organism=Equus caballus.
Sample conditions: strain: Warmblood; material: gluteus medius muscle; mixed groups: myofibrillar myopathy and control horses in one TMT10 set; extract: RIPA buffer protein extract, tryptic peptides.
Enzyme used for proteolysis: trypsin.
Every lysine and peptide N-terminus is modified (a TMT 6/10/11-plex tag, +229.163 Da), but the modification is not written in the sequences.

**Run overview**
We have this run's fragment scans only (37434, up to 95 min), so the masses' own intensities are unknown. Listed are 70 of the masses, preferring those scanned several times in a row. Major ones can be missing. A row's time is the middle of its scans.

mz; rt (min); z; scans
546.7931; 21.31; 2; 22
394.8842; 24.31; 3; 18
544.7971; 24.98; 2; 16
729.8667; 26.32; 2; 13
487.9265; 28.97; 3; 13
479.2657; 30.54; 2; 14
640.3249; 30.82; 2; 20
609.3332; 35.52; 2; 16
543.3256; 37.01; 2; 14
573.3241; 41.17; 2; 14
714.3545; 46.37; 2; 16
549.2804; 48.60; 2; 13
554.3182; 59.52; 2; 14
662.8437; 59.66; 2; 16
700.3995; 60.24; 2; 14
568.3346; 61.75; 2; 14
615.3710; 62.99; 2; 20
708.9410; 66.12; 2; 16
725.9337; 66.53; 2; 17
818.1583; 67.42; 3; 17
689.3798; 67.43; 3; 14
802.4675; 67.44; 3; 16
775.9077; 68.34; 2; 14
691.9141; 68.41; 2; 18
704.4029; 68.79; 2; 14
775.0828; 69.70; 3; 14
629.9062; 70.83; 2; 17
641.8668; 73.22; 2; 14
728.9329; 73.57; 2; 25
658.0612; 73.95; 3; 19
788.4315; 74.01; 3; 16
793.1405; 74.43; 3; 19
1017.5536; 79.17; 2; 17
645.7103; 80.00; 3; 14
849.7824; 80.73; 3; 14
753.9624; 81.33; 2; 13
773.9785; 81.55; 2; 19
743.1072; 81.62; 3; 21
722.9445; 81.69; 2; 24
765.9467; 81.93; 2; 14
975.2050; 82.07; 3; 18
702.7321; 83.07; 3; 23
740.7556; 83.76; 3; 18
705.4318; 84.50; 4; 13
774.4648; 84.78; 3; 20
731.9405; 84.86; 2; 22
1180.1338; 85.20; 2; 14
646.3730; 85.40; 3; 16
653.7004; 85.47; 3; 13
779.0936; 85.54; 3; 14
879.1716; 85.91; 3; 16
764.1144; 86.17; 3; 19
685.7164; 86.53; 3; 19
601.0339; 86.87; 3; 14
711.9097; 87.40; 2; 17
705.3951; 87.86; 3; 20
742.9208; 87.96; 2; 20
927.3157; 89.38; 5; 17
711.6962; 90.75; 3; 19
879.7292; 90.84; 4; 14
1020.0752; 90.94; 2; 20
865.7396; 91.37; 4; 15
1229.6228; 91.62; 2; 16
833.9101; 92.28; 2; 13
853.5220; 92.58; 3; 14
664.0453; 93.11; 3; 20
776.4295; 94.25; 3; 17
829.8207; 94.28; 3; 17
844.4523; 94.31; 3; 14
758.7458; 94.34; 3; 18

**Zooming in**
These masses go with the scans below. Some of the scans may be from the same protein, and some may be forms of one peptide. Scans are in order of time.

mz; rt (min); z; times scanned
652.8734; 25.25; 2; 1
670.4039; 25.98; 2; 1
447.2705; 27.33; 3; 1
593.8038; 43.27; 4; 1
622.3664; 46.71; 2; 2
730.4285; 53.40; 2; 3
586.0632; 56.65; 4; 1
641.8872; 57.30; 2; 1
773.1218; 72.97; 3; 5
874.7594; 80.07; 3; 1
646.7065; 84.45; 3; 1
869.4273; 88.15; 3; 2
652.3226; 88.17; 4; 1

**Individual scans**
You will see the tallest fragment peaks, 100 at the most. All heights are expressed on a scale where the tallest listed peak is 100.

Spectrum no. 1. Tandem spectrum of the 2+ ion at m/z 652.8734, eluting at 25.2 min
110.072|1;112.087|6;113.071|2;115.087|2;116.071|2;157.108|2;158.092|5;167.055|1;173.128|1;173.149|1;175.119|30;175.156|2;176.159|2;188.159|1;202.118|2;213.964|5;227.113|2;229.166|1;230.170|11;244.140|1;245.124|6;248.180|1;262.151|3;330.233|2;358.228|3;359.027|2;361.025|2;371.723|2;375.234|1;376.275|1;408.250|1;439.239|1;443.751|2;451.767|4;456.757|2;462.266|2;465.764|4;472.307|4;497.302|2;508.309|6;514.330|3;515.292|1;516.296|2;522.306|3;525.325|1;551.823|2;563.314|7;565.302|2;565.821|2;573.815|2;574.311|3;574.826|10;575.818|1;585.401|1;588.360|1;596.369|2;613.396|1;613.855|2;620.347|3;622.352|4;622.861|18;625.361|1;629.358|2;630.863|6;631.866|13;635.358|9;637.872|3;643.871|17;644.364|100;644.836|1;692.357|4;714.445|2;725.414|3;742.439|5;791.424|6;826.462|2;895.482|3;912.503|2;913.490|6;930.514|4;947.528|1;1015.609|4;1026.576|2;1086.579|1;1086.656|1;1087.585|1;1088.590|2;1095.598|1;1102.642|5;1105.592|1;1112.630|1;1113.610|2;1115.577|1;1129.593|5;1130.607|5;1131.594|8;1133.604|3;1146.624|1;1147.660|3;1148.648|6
Putative peptide: QRVETSISR
Confidence: high
Protein: C4a anaphylatoxin (LOC100059239, A0A9L0R7H5)
Assignments:
112.087 → imm R-NH3
157.108 → y1-H2O
158.092 → y1-NH3
175.119 → y1
230.170 → whole tag
244.140 → y2-H2O
245.124 → y2-NH3
262.151 → y2
330.233 → a1
358.228 → b1
371.723 → b4^2
375.234 → y3
456.757 → b6-H2O^2
462.266 → y4
465.764 → b6^2
497.302 → b2-NH3
514.330 → b2
522.306 → b7^2
563.314 → y5
565.821 → b8^2
585.401 → a3
596.369 → b3-NH3
613.396 → b3
643.871 → parent-H2O^2
644.364 → parent-NH3^2
692.357 → y6
714.445 → a4
725.414 → b4-NH3
742.439 → b4
791.424 → y7
826.462 → b5-NH3
912.503 → b6-H2O
913.490 → b6-NH3
930.514 → b6
947.528 → y8
1026.576 → b7-NH3
1112.630 → b8-H2O
1113.610 → b8-NH3

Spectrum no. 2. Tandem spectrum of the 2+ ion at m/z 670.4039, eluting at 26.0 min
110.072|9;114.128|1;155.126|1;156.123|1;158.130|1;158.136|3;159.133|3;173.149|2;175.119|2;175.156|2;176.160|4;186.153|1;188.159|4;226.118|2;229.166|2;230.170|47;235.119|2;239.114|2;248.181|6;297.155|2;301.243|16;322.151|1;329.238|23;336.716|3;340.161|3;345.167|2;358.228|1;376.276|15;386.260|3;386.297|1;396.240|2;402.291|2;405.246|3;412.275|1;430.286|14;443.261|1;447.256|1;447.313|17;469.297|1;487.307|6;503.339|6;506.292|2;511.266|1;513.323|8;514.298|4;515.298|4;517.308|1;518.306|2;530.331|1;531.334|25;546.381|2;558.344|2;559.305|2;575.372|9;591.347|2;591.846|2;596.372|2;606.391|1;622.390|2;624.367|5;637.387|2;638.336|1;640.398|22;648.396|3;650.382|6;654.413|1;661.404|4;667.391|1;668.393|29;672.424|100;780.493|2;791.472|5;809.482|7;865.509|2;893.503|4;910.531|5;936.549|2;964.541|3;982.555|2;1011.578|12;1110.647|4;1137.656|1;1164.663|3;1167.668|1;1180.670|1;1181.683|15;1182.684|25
Putative peptide: VTTHPQAK
Confidence: high
Protein: protein deglycase (PARK7, F6WPB4)
Assignments:
110.072 → imm H
226.118 → PQ internal
230.170 → whole tag
235.119 → HP internal
239.114 → TH internal
297.155 → PQA internal
301.243 → a1
322.151 → TTH-H2O internal
329.238 → b1
336.716 → y4^2
340.161 → TTH internal
376.276 → y1
402.291 → a2
405.246 → y5^2
412.275 → b2-H2O
430.286 → b2
447.256 → b6^2
447.313 → y2
503.339 → a3
506.292 → y7^2
513.323 → b3-H2O
531.334 → b3
558.344 → y3-NH3
575.372 → y3
640.398 → a4
650.382 → b4-H2O
654.413 → y4-H2O
661.404 → parent-H2O^2
668.393 → b4
672.424 → y4
809.482 → y5
865.509 → a6
893.503 → b6
910.531 → y6
936.549 → a7
964.541 → b7
1011.578 → y7

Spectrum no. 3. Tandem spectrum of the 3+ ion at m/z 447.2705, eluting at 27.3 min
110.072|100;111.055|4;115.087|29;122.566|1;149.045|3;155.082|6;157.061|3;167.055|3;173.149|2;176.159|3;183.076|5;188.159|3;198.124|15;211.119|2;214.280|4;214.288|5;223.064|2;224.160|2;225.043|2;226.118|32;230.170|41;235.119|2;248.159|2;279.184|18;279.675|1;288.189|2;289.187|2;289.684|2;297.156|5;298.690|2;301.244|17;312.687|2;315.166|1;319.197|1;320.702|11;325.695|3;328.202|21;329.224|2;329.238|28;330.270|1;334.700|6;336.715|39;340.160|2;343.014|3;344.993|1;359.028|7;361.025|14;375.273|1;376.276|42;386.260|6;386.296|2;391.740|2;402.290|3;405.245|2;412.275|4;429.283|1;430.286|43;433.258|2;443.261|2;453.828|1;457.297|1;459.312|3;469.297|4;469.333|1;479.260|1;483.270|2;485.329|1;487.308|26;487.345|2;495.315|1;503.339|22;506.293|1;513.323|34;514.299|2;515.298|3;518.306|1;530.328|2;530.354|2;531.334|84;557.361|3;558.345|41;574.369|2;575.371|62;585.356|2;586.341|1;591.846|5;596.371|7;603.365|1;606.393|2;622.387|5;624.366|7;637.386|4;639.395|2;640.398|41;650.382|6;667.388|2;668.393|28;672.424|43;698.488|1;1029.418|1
Same neutral mass as scan 2, at another charge. The peaks in common include that scan's b3, b4, y1, y3, y4, y4^2, y5^2 and y7^2.
Putative peptide: VTTHPQAK
Confidence: high
Protein: protein deglycase (PARK7, F6WPB4)
Assignments:
110.072 → imm H
198.124 → PQ-CO internal
224.160 → y2^2
226.118 → PQ internal
230.170 → whole tag
235.119 → HP internal
279.675 → y3-NH3^2
288.189 → y3^2
297.156 → PQA internal
301.244 → a1
325.695 → b4-H2O^2
328.202 → y4-NH3^2
329.238 → b1
334.700 → b4^2
336.715 → y4^2
340.160 → TTH internal
376.276 → y1
402.290 → a2
405.245 → y5^2
412.275 → b2-H2O
430.286 → b2
503.339 → a3
506.293 → y7^2
513.323 → b3-H2O
531.334 → b3
557.361 → y3-H2O
558.345 → y3-NH3
575.371 → y3
640.398 → a4
650.382 → b4-H2O
668.393 → b4
672.424 → y4

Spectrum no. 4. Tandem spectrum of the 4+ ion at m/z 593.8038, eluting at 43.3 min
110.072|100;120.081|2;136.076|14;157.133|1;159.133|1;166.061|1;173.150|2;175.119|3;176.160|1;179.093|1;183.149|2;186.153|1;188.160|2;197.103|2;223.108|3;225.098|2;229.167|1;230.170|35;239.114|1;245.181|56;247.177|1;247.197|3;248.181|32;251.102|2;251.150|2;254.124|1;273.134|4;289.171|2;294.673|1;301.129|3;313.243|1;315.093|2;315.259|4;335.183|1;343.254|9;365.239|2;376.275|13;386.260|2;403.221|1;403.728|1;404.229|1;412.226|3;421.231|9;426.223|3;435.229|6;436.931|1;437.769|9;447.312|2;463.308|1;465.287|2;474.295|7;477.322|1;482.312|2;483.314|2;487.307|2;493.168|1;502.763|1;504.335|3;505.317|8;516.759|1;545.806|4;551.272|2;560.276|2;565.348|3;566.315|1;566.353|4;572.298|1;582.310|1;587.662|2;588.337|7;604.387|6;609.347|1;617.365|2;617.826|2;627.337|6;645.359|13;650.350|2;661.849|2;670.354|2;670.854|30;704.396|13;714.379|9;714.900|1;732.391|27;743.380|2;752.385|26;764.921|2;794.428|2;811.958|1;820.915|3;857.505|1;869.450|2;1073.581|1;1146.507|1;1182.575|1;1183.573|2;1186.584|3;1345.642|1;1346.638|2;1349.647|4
Putative peptide: IMNGSHYSYSENRVEK
Confidence: high
Protein: protein deglycase (PARK7, F6WPB4)
Assignments:
110.072 → imm H
136.076 → imm Y
197.103 → SH-CO internal
223.108 → YS-CO internal
225.098 → SH internal
230.170 → whole tag
251.102 → YS internal
273.134 → HY-CO internal
301.129 → HY internal
315.259 → a1
343.254 → b1
376.275 → y1
426.223 → b6-H2O^2
435.229 → b6^2
437.769 → y5^2
474.295 → b2
487.307 → y2-H2O
505.317 → y2
516.759 → b7^2
545.806 → y7^2
551.272 → b8-H2O^2
560.276 → b8^2
588.337 → b3
604.387 → y3
617.365 → a4
627.337 → y8^2
645.359 → b4
661.849 → y9-H2O^2
670.854 → y9^2
704.396 → a5
714.379 → b5-H2O
732.391 → b5
743.380 → y10-H2O^2
752.385 → y10^2
820.915 → y11^2
857.505 → y5-NH3
869.450 → b6
1073.581 → y7-NH3

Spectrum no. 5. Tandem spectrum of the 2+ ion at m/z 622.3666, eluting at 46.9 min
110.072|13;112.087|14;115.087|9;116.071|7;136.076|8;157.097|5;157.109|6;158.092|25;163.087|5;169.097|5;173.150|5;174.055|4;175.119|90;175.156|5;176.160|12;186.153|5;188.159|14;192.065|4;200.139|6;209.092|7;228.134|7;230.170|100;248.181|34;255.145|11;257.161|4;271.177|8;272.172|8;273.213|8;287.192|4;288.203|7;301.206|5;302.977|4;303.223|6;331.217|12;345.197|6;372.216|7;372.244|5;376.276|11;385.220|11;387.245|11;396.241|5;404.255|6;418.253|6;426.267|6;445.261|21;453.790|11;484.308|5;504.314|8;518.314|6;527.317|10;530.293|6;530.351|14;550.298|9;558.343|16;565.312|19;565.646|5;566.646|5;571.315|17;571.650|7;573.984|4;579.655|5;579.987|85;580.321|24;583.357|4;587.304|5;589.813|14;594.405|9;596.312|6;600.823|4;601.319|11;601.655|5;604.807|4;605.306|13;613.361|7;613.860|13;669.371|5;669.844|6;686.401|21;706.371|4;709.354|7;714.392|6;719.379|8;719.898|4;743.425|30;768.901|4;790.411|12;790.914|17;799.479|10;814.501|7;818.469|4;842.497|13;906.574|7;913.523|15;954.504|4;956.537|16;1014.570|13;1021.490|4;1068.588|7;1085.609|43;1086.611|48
Putative peptide: TNIQGVNLR
Confidence: high
Protein: C4a anaphylatoxin (LOC100059239, A0A9L0R7H5)
Assignments:
112.087 → imm R-NH3
157.109 → y1-H2O
158.092 → y1-NH3
175.119 → y1
230.170 → whole tag
271.177 → y2-NH3
288.203 → y2
303.223 → a1
331.217 → b1
385.220 → y3-NH3
445.261 → b2
530.351 → a3
558.343 → b3
613.361 → parent-H2O^2
613.860 → parent-NH3^2
669.371 → b4-NH3
686.401 → b4
743.425 → b5
799.479 → y7
814.501 → a6
842.497 → b6
913.523 → y8
956.537 → b7

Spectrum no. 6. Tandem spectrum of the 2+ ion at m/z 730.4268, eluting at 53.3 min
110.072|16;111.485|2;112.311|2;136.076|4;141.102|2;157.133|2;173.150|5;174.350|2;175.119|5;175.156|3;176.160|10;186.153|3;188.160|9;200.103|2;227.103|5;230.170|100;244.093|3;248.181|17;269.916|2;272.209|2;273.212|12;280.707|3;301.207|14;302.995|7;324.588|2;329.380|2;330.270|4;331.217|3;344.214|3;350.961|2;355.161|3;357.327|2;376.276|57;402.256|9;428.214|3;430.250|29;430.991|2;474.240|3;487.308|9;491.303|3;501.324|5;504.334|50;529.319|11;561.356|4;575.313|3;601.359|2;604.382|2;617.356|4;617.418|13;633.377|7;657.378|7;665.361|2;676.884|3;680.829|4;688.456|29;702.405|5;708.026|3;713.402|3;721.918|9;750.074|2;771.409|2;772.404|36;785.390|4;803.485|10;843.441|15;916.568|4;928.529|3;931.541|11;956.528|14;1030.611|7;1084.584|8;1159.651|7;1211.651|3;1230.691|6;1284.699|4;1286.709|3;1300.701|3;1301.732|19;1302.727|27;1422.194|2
Putative peptide: AEVQDALQK
Confidence: high
Protein: C4a anaphylatoxin (LOC100059239, A0A9L0R7H5)
Assignments:
230.170 → whole tag
244.093 → QD internal
273.212 → a1
301.207 → b1
376.276 → y1
428.214 → QDAL internal
430.250 → b2
487.308 → y2-NH3
501.324 → a3
504.334 → y2
529.319 → b3
617.418 → y3
657.378 → b4
688.456 → y4
721.918 → parent-NH3^2
772.404 → b5
803.485 → y5
843.441 → b6
928.529 → a7
931.541 → y6
956.528 → b7
1030.611 → y7
1084.584 → b8
1159.651 → y8

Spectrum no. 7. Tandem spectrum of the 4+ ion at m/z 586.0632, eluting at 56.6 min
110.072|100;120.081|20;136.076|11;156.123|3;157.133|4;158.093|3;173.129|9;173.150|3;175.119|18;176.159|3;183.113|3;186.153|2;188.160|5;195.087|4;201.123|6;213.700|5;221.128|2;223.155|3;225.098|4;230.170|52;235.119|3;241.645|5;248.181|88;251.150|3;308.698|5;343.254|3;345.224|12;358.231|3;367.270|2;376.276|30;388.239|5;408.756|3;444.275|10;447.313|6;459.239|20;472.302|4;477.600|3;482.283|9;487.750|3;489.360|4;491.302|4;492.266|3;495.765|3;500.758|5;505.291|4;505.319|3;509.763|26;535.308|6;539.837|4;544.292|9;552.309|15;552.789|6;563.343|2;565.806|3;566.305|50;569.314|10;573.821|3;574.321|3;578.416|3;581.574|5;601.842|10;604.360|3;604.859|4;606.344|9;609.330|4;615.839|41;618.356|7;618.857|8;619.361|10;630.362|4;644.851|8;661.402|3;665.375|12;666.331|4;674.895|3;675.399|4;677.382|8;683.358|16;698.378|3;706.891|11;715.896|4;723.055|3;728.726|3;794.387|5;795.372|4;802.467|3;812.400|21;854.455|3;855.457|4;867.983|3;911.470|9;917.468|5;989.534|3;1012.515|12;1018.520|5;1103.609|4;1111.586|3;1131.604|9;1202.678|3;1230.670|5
Putative peptide: MRPSTDTLVVTVENSHGLR
Confidence: high
Protein: C4a anaphylatoxin (LOC100059239, A0A9L0R7H5)
Assignments:
110.072 → imm H
158.093 → y1-NH3
173.129 → VT-CO internal
175.119 → y1
183.113 → VT-H2O internal
195.087 → HG internal
201.123 → VT internal
225.098 → SH internal
230.170 → whole tag
241.645 → y4^2
345.224 → y3
459.239 → b6^2
482.283 → y4
500.758 → b7-H2O^2
509.763 → b7^2
566.305 → b8^2
569.314 → y5
615.839 → b9^2
665.375 → b10^2
683.358 → y6
706.891 → b11-H2O^2
715.896 → b11^2
723.055 → b18^3
794.387 → y7-H2O
795.372 → y7-NH3
812.400 → y7
911.470 → y8
917.468 → b6
1012.515 → y9
1018.520 → b7
1103.609 → a8
1111.586 → y10
1131.604 → b8
1202.678 → a9
1230.670 → b9

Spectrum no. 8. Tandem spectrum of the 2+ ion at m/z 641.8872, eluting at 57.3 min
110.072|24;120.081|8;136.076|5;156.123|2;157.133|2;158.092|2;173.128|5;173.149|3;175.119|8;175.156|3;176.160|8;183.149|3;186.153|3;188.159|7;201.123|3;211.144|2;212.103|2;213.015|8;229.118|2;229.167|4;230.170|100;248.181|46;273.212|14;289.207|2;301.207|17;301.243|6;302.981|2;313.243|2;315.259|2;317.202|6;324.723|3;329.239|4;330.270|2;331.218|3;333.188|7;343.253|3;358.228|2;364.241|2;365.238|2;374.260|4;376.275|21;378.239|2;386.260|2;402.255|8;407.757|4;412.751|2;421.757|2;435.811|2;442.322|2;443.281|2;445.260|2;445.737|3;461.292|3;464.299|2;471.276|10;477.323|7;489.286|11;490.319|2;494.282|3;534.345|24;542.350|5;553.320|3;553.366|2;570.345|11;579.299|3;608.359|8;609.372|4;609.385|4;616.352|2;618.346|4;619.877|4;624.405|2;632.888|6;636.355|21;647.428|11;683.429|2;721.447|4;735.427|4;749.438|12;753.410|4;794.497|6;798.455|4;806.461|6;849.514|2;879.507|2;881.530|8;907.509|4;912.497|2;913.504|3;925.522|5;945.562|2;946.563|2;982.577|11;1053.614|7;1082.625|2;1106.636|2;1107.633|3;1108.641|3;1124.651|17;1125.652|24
Putative peptide: ATSFLGTK
Confidence: high
Protein: C4a anaphylatoxin (LOC100059239, A0A9L0R7H5)
Assignments:
120.081 → imm F
230.170 → whole tag
273.212 → a1
301.207 → b1
374.260 → a2
376.275 → y1
402.255 → b2
461.292 → a3
471.276 → b3-H2O
477.323 → y2
489.286 → b3
534.345 → y3
608.359 → a4
609.372 → a4 M+1
618.346 → b4-H2O
632.888 → parent-H2O^2
636.355 → b4
647.428 → y4
721.447 → a5
749.438 → b5
794.497 → y5
806.461 → b6
879.507 → a7
881.530 → y6
907.509 → b7
982.577 → y7
Likely co-fragmented peptide: SPGVIDNPLVM[+15.9949]HQLR (3+), giving y1 175.119, y4 553.320, b4 570.345, b5 683.429, b6 798.455, b7 912.497

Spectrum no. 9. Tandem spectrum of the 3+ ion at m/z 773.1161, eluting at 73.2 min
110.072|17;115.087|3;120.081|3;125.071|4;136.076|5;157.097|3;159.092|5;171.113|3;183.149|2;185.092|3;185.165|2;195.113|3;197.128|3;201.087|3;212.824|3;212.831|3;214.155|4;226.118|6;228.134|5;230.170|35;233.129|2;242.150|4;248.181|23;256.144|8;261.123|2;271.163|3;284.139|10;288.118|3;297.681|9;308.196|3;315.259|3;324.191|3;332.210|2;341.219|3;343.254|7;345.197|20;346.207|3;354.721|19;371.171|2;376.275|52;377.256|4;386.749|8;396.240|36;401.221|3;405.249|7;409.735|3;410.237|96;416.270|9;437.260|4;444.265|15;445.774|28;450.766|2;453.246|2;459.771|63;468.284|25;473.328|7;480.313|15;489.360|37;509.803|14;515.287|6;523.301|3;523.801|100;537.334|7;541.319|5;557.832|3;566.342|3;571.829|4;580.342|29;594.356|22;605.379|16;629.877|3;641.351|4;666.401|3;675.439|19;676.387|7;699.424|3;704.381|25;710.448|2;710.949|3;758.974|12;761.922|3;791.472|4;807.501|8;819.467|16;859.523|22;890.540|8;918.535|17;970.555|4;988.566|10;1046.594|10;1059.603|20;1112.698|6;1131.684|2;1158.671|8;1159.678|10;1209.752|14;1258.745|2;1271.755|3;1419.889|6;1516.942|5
Putative peptide: LHGGPQVQLVAESPWLK
Confidence: high
Protein: C4a anaphylatoxin (LOC100059239, A0A9L0R7H5)
Assignments:
110.072 → imm H
157.097 → SP-CO internal
159.092 → imm W
171.113 → VA internal
185.092 → SP internal
201.087 → AE internal
214.155 → QL-CO internal
226.118 → PQ internal
228.134 → QV internal
230.170 → whole tag
242.150 → QL internal
256.144 → PW-CO internal
284.139 → PW internal
288.118 → AES internal
297.681 → b4^2
315.259 → a1
341.219 → VQL internal
343.254 → b1
346.207 → b5^2
371.171 → SPW internal
376.275 → y1
386.749 → y4^2
410.237 → b6^2
450.766 → b7-H2O^2
453.246 → PQVQ internal
459.771 → b7^2
480.313 → b2
489.360 → y2
515.287 → b8-NH3^2
523.801 → b8^2
537.334 → b3
571.829 → b9-NH3^2
580.342 → b9^2
594.356 → b4
629.877 → b10^2
675.439 → y3
791.472 → a6
819.467 → b6
859.523 → y5
890.540 → a7
918.535 → b7
970.555 → y6-H2O
988.566 → y6
1046.594 → b8
1059.603 → y7
1131.684 → a9
1158.671 → y8
1159.678 → b9
1258.745 → b10
1271.755 → y9
Likely co-fragmented peptide: DVPYPPPLPPAVEAIRK (3+), giving b2 444.265, b3 541.319, b4 704.381, y8 1112.698, y9 1209.752, y11 1419.889, y12 1516.942

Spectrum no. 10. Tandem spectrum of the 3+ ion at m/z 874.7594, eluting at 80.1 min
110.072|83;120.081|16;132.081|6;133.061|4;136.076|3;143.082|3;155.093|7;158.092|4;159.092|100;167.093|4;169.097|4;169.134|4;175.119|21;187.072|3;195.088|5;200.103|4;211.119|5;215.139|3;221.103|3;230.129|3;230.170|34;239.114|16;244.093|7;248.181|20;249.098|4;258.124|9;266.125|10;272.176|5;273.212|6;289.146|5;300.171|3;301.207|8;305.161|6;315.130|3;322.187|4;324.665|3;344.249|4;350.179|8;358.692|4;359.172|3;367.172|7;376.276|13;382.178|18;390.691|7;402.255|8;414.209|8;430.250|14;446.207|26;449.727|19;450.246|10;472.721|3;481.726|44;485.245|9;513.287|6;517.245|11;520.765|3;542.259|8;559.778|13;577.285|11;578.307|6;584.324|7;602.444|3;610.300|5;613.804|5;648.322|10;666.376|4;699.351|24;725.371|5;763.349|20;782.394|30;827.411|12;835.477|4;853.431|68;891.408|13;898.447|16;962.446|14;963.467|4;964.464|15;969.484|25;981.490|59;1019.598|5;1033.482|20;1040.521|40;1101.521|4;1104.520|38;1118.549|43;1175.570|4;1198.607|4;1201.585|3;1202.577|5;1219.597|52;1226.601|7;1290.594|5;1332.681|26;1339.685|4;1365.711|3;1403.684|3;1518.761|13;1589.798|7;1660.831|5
Putative peptide: AEM[+15.9949]ADQAAAWLTHQAGFQGAFR
Confidence: high
Protein: C4a anaphylatoxin (LOC100059239, A0A9L0R7H5)
Assignments:
110.072 → imm H
120.081 → imm F
143.082 → AA internal
158.092 → y1-NH3
159.092 → imm W
175.119 → y1
187.072 → AD internal
200.103 → QA internal
211.119 → TH-CO internal
215.139 → LT internal
221.103 → TH-H2O internal
230.129 → AW-CO internal
230.170 → whole tag
239.114 → TH internal
244.093 → DQ internal
258.124 → AW internal
266.125 → HQ internal
272.176 → WL-CO internal
273.212 → a1
300.171 → WL internal
301.207 → b1
305.161 → y2-NH3
315.130 → ADQ internal
322.187 → y2
367.172 → THQ internal
402.255 → a2
430.250 → b2
450.246 → y4
513.287 → b3-CH4SO
559.778 → y10^2
577.285 → b3
578.307 → y5
584.324 → b4-CH4SO
610.300 → y11^2
648.322 → b4
699.351 → b5-CH4SO
725.371 → y6
763.349 → b5
782.394 → y7
827.411 → b6-CH4SO
853.431 → y8
891.408 → b6
898.447 → b7-CH4SO
962.446 → b7
964.464 → y9-NH3
969.484 → b8-CH4SO
981.490 → y9
1033.482 → b8
1040.521 → b9-CH4SO
1101.521 → y10-NH3
1104.520 → b9
1118.549 → y10
1201.585 → y11-H2O
1202.577 → y11-NH3
1219.597 → y11
1226.601 → b10-CH4SO
1290.594 → b10
1332.681 → y12
1339.685 → b11-CH4SO
1403.684 → b11
1518.761 → y13
1589.798 → y14
1660.831 → y15

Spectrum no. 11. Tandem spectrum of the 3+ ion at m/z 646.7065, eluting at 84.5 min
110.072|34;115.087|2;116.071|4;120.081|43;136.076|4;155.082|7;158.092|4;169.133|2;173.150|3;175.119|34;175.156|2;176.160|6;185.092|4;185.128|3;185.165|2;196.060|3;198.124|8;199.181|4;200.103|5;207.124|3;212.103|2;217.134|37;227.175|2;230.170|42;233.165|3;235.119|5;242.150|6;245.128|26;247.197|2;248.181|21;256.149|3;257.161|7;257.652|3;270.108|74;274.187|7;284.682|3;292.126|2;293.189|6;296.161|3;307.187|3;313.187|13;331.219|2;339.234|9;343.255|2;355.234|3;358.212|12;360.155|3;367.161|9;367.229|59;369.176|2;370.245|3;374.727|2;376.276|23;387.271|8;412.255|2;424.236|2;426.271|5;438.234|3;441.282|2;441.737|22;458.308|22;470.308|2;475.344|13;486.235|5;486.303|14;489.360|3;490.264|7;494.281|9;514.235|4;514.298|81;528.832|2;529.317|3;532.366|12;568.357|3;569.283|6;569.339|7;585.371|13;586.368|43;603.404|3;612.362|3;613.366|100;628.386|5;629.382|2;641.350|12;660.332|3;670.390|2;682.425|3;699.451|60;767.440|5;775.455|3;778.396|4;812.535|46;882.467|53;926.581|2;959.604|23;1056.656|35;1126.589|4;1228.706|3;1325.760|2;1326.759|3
Putative peptide: HFVPGDPFLLQALVR
Confidence: high
Protein: C4a anaphylatoxin (LOC100059239, A0A9L0R7H5)
Assignments:
110.072 → imm H
120.081 → imm F
155.082 → PG internal
158.092 → y1-NH3
175.119 → y1
185.128 → AL internal
199.181 → LL-CO internal
200.103 → QA internal
217.134 → PF-CO internal
227.175 → LL internal
230.170 → whole tag
242.150 → LQ internal
245.128 → PF internal
257.161 → y2-NH3
257.652 → b2^2
270.108 → PGD internal
274.187 → y2
307.187 → b3^2
313.187 → LQA internal
339.234 → a1
355.234 → LLQ internal
358.212 → PFL internal
360.155 → DPF internal
367.161 → PGDP internal
367.229 → b1
369.176 → VPGD internal
370.245 → y3-NH3
387.271 → y3
412.255 → QALV internal
426.271 → LLQA internal
441.282 → y4-NH3
441.737 → b6^2
458.308 → y4
486.303 → a2
490.264 → b7^2
514.235 → PGDPF internal
514.298 → b2
528.832 → y9^2
569.339 → y5-NH3
585.371 → a3
586.368 → y5
613.366 → b3
670.390 → PFLLQA internal
682.425 → y6-NH3
699.451 → y6
767.440 → b5
812.535 → y7
882.467 → b6
959.604 → y8
1056.656 → y9
1126.589 → b8
1228.706 → y11
1325.760 → y12
1326.759 → y12 M+1

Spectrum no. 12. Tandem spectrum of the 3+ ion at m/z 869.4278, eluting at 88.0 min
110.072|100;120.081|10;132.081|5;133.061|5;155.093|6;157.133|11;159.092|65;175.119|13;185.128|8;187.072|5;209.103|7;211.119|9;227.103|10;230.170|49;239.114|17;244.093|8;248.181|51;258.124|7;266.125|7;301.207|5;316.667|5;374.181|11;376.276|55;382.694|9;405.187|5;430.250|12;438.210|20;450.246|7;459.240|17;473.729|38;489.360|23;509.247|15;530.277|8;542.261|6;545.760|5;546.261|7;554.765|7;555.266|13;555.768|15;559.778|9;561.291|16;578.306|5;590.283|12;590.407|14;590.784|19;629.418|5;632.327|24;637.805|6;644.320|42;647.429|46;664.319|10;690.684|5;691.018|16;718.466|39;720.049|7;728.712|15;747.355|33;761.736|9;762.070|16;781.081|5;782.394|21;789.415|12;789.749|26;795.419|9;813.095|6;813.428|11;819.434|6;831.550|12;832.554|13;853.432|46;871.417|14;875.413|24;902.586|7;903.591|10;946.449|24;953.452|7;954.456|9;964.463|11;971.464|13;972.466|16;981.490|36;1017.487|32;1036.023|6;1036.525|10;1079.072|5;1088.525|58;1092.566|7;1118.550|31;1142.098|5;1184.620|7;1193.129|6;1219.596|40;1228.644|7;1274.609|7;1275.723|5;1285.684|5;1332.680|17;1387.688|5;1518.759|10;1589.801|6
Against scan 10, the neutral mass is about 15.99 Da lighter. Recurring here: scan 10's y8, y9, y10, y10^2, y11, y12, y13 and y14. Shifted by that mass: scan 10's b3 to 561.291, b4 to 632.327, b5 to 747.355, b6 to 875.413, b7 to 946.449.
Putative peptide: AEMADQAAAWLTHQAGFQGAFR
Confidence: high
Protein: C4a anaphylatoxin (LOC100059239, A0A9L0R7H5)
Assignments:
110.072 → imm H
120.081 → imm F
159.092 → imm W
175.119 → y1
187.072 → AD internal
211.119 → TH-CO internal
230.170 → whole tag
239.114 → TH internal
244.093 → DQ internal
258.124 → AW internal
266.125 → HQ internal
301.207 → b1
430.250 → b2
438.210 → THQA internal
450.246 → y4
559.778 → y10^2
561.291 → b3
578.306 → y5
632.327 → b4
747.355 → b5
782.394 → y7
853.432 → y8
875.413 → b6
946.449 → b7
964.463 → y9-NH3
981.490 → y9
1017.487 → b8
1088.525 → b9
1118.550 → y10
1219.596 → y11
1274.609 → b10
1332.680 → y12
1387.688 → b11
1518.759 → y13
1589.801 → y14

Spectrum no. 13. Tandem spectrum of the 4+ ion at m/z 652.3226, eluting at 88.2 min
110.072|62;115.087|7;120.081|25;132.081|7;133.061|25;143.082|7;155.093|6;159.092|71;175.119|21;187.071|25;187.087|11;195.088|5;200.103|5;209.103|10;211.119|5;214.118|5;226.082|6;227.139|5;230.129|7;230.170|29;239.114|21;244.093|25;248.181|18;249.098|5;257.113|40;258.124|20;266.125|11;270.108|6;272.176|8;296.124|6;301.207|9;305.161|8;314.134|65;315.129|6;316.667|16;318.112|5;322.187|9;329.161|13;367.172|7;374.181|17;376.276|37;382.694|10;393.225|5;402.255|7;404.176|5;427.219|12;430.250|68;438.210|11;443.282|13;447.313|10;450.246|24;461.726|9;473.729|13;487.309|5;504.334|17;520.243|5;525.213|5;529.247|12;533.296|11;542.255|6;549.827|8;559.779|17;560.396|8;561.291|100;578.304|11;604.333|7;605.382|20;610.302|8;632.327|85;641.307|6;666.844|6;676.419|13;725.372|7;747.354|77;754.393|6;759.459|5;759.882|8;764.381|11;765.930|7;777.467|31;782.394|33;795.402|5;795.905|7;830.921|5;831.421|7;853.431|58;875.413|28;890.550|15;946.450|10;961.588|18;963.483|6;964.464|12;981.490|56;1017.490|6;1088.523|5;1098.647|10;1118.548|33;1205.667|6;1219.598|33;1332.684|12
The same neutral mass as scan 12, in a different charge state and at about the same time. The peaks in common include scan 12's y5, y7, y8, y9, y10, y10^2, y11 and y12.
Putative peptide: AEMADQAAAWLTHQAGFQGAFR
Confidence: high
Protein: C4a anaphylatoxin (LOC100059239, A0A9L0R7H5)
Assignments:
110.072 → imm H
115.087 → AA-CO internal
120.081 → imm F
143.082 → AA internal
159.092 → imm W
175.119 → y1
187.071 → AD internal
200.103 → QA internal
211.119 → TH-CO internal
214.118 → AAA internal
230.129 → AW-CO internal
230.170 → whole tag
239.114 → TH internal
244.093 → DQ internal
258.124 → AW internal
266.125 → HQ internal
301.207 → b1
305.161 → y2-NH3
315.129 → ADQ internal
318.112 → MAD internal
322.187 → y2
329.161 → AAW internal
367.172 → THQ internal
393.225 → y3
402.255 → a2
427.219 → y8^2
430.250 → b2
438.210 → THQA internal
450.246 → y4
533.296 → a3
559.779 → y10^2
561.291 → b3
578.304 → y5
604.333 → a4
610.302 → y11^2
632.327 → b4
666.844 → y12^2
725.372 → y6
747.354 → b5
759.882 → y13^2
782.394 → y7
795.402 → y14^2
795.905 → y14^2 M+1
830.921 → y15^2
831.421 → y15^2 M+1
853.431 → y8
875.413 → b6
946.450 → b7
964.464 → y9-NH3
981.490 → y9
1017.490 → b8
1088.523 → b9
1118.548 → y10
1219.598 → y11
1332.684 → y12

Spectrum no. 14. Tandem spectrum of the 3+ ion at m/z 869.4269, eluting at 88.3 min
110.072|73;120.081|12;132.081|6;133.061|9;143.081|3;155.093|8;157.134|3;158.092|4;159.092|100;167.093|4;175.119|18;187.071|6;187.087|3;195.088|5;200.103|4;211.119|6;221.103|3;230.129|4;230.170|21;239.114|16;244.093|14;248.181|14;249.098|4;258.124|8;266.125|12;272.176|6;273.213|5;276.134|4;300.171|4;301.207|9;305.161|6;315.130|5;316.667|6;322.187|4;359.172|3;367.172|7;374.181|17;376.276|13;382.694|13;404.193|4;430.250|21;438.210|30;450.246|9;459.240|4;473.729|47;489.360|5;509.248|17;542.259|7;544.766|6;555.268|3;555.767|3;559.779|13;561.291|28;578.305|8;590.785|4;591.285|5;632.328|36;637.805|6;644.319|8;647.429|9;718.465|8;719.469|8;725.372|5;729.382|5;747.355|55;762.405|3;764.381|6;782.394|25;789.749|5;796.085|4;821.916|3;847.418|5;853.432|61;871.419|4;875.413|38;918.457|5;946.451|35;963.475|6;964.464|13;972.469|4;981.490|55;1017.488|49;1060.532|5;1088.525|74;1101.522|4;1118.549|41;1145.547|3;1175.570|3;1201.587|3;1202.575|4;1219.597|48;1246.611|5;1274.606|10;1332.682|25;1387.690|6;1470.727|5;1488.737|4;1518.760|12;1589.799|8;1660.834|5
Same neutral mass as scan 13, at another charge and at about the same time. The peaks in common include scan 13's y6, y7, y8, y9, y10, y10^2, y11 and y12.
Putative peptide: AEMADQAAAWLTHQAGFQGAFR
Confidence: high
Protein: C4a anaphylatoxin (LOC100059239, A0A9L0R7H5)
Assignments:
110.072 → imm H
120.081 → imm F
143.081 → AA internal
158.092 → y1-NH3
159.092 → imm W
175.119 → y1
187.071 → AD internal
200.103 → QA internal
211.119 → TH-CO internal
221.103 → TH-H2O internal
230.129 → AW-CO internal
230.170 → whole tag
239.114 → TH internal
244.093 → DQ internal
258.124 → AW internal
266.125 → HQ internal
272.176 → WL-CO internal
273.213 → a1
276.134 → FQ internal
300.171 → WL internal
301.207 → b1
305.161 → y2-NH3
315.130 → ADQ internal
322.187 → y2
367.172 → THQ internal
404.193 → QAGF internal
430.250 → b2
438.210 → THQA internal
450.246 → y4
559.779 → y10^2
561.291 → b3
578.305 → y5
632.328 → b4
725.372 → y6
747.355 → b5
782.394 → y7
821.916 → y15-H2O^2
847.418 → a6
853.432 → y8
875.413 → b6
918.457 → a7
946.451 → b7
964.464 → y9-NH3
981.490 → y9
1017.488 → b8
1060.532 → a9
1088.525 → b9
1101.522 → y10-NH3
1118.549 → y10
1201.587 → y11-H2O
1202.575 → y11-NH3
1219.597 → y11
1246.611 → a10
1274.606 → b10
1332.682 → y12
1387.690 → b11
1470.727 → b12-H2O
1488.737 → b12
1518.760 → y13
1589.799 → y14
1660.834 → y15

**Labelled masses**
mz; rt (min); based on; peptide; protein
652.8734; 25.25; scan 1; QRVETSISR; C4a anaphylatoxin (A0A9L0R7H5)
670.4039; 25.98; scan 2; VTTHPQAK; PARK7
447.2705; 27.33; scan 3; VTTHPQAK; PARK7
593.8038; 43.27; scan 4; IMNGSHYSYSENRVEK; PARK7
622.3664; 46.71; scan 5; TNIQGVNLR; C4a anaphylatoxin (A0A9L0R7H5)
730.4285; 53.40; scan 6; AEVQDALQK; C4a anaphylatoxin (A0A9L0R7H5)
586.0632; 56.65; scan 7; MRPSTDTLVVTVENSHGLR; C4a anaphylatoxin (A0A9L0R7H5)
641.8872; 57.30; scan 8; ATSFLGTK; C4a anaphylatoxin (A0A9L0R7H5)
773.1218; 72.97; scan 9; LHGGPQVQLVAESPWLK; C4a anaphylatoxin (A0A9L0R7H5)
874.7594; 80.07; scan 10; AEM[+15.9949]ADQAAAWLTHQAGFQGAFR; C4a anaphylatoxin (A0A9L0R7H5)
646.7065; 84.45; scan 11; HFVPGDPFLLQALVR; C4a anaphylatoxin (A0A9L0R7H5)
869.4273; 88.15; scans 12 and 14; AEMADQAAAWLTHQAGFQGAFR; C4a anaphylatoxin (A0A9L0R7H5)
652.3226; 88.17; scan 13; AEMADQAAAWLTHQAGFQGAFR; C4a anaphylatoxin (A0A9L0R7H5)

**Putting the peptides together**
- Scans 1, 5, 6, 7, 8, 9, 10, 11, 12, 13 and 14: 8 peptides of C4a anaphylatoxin (LOC100059239, A0A9L0R7H5). These scans cover residues 102-118, 125-133, 167-185, 317-325, 377-391, 1166-1182 and 1279-1300 of its 1744 residues.
- Scans 2, 3 and 4: 2 peptides of protein deglycase (PARK7, F6WPB4). These scans cover residues 142-149 and 152-167 of its 208 residues.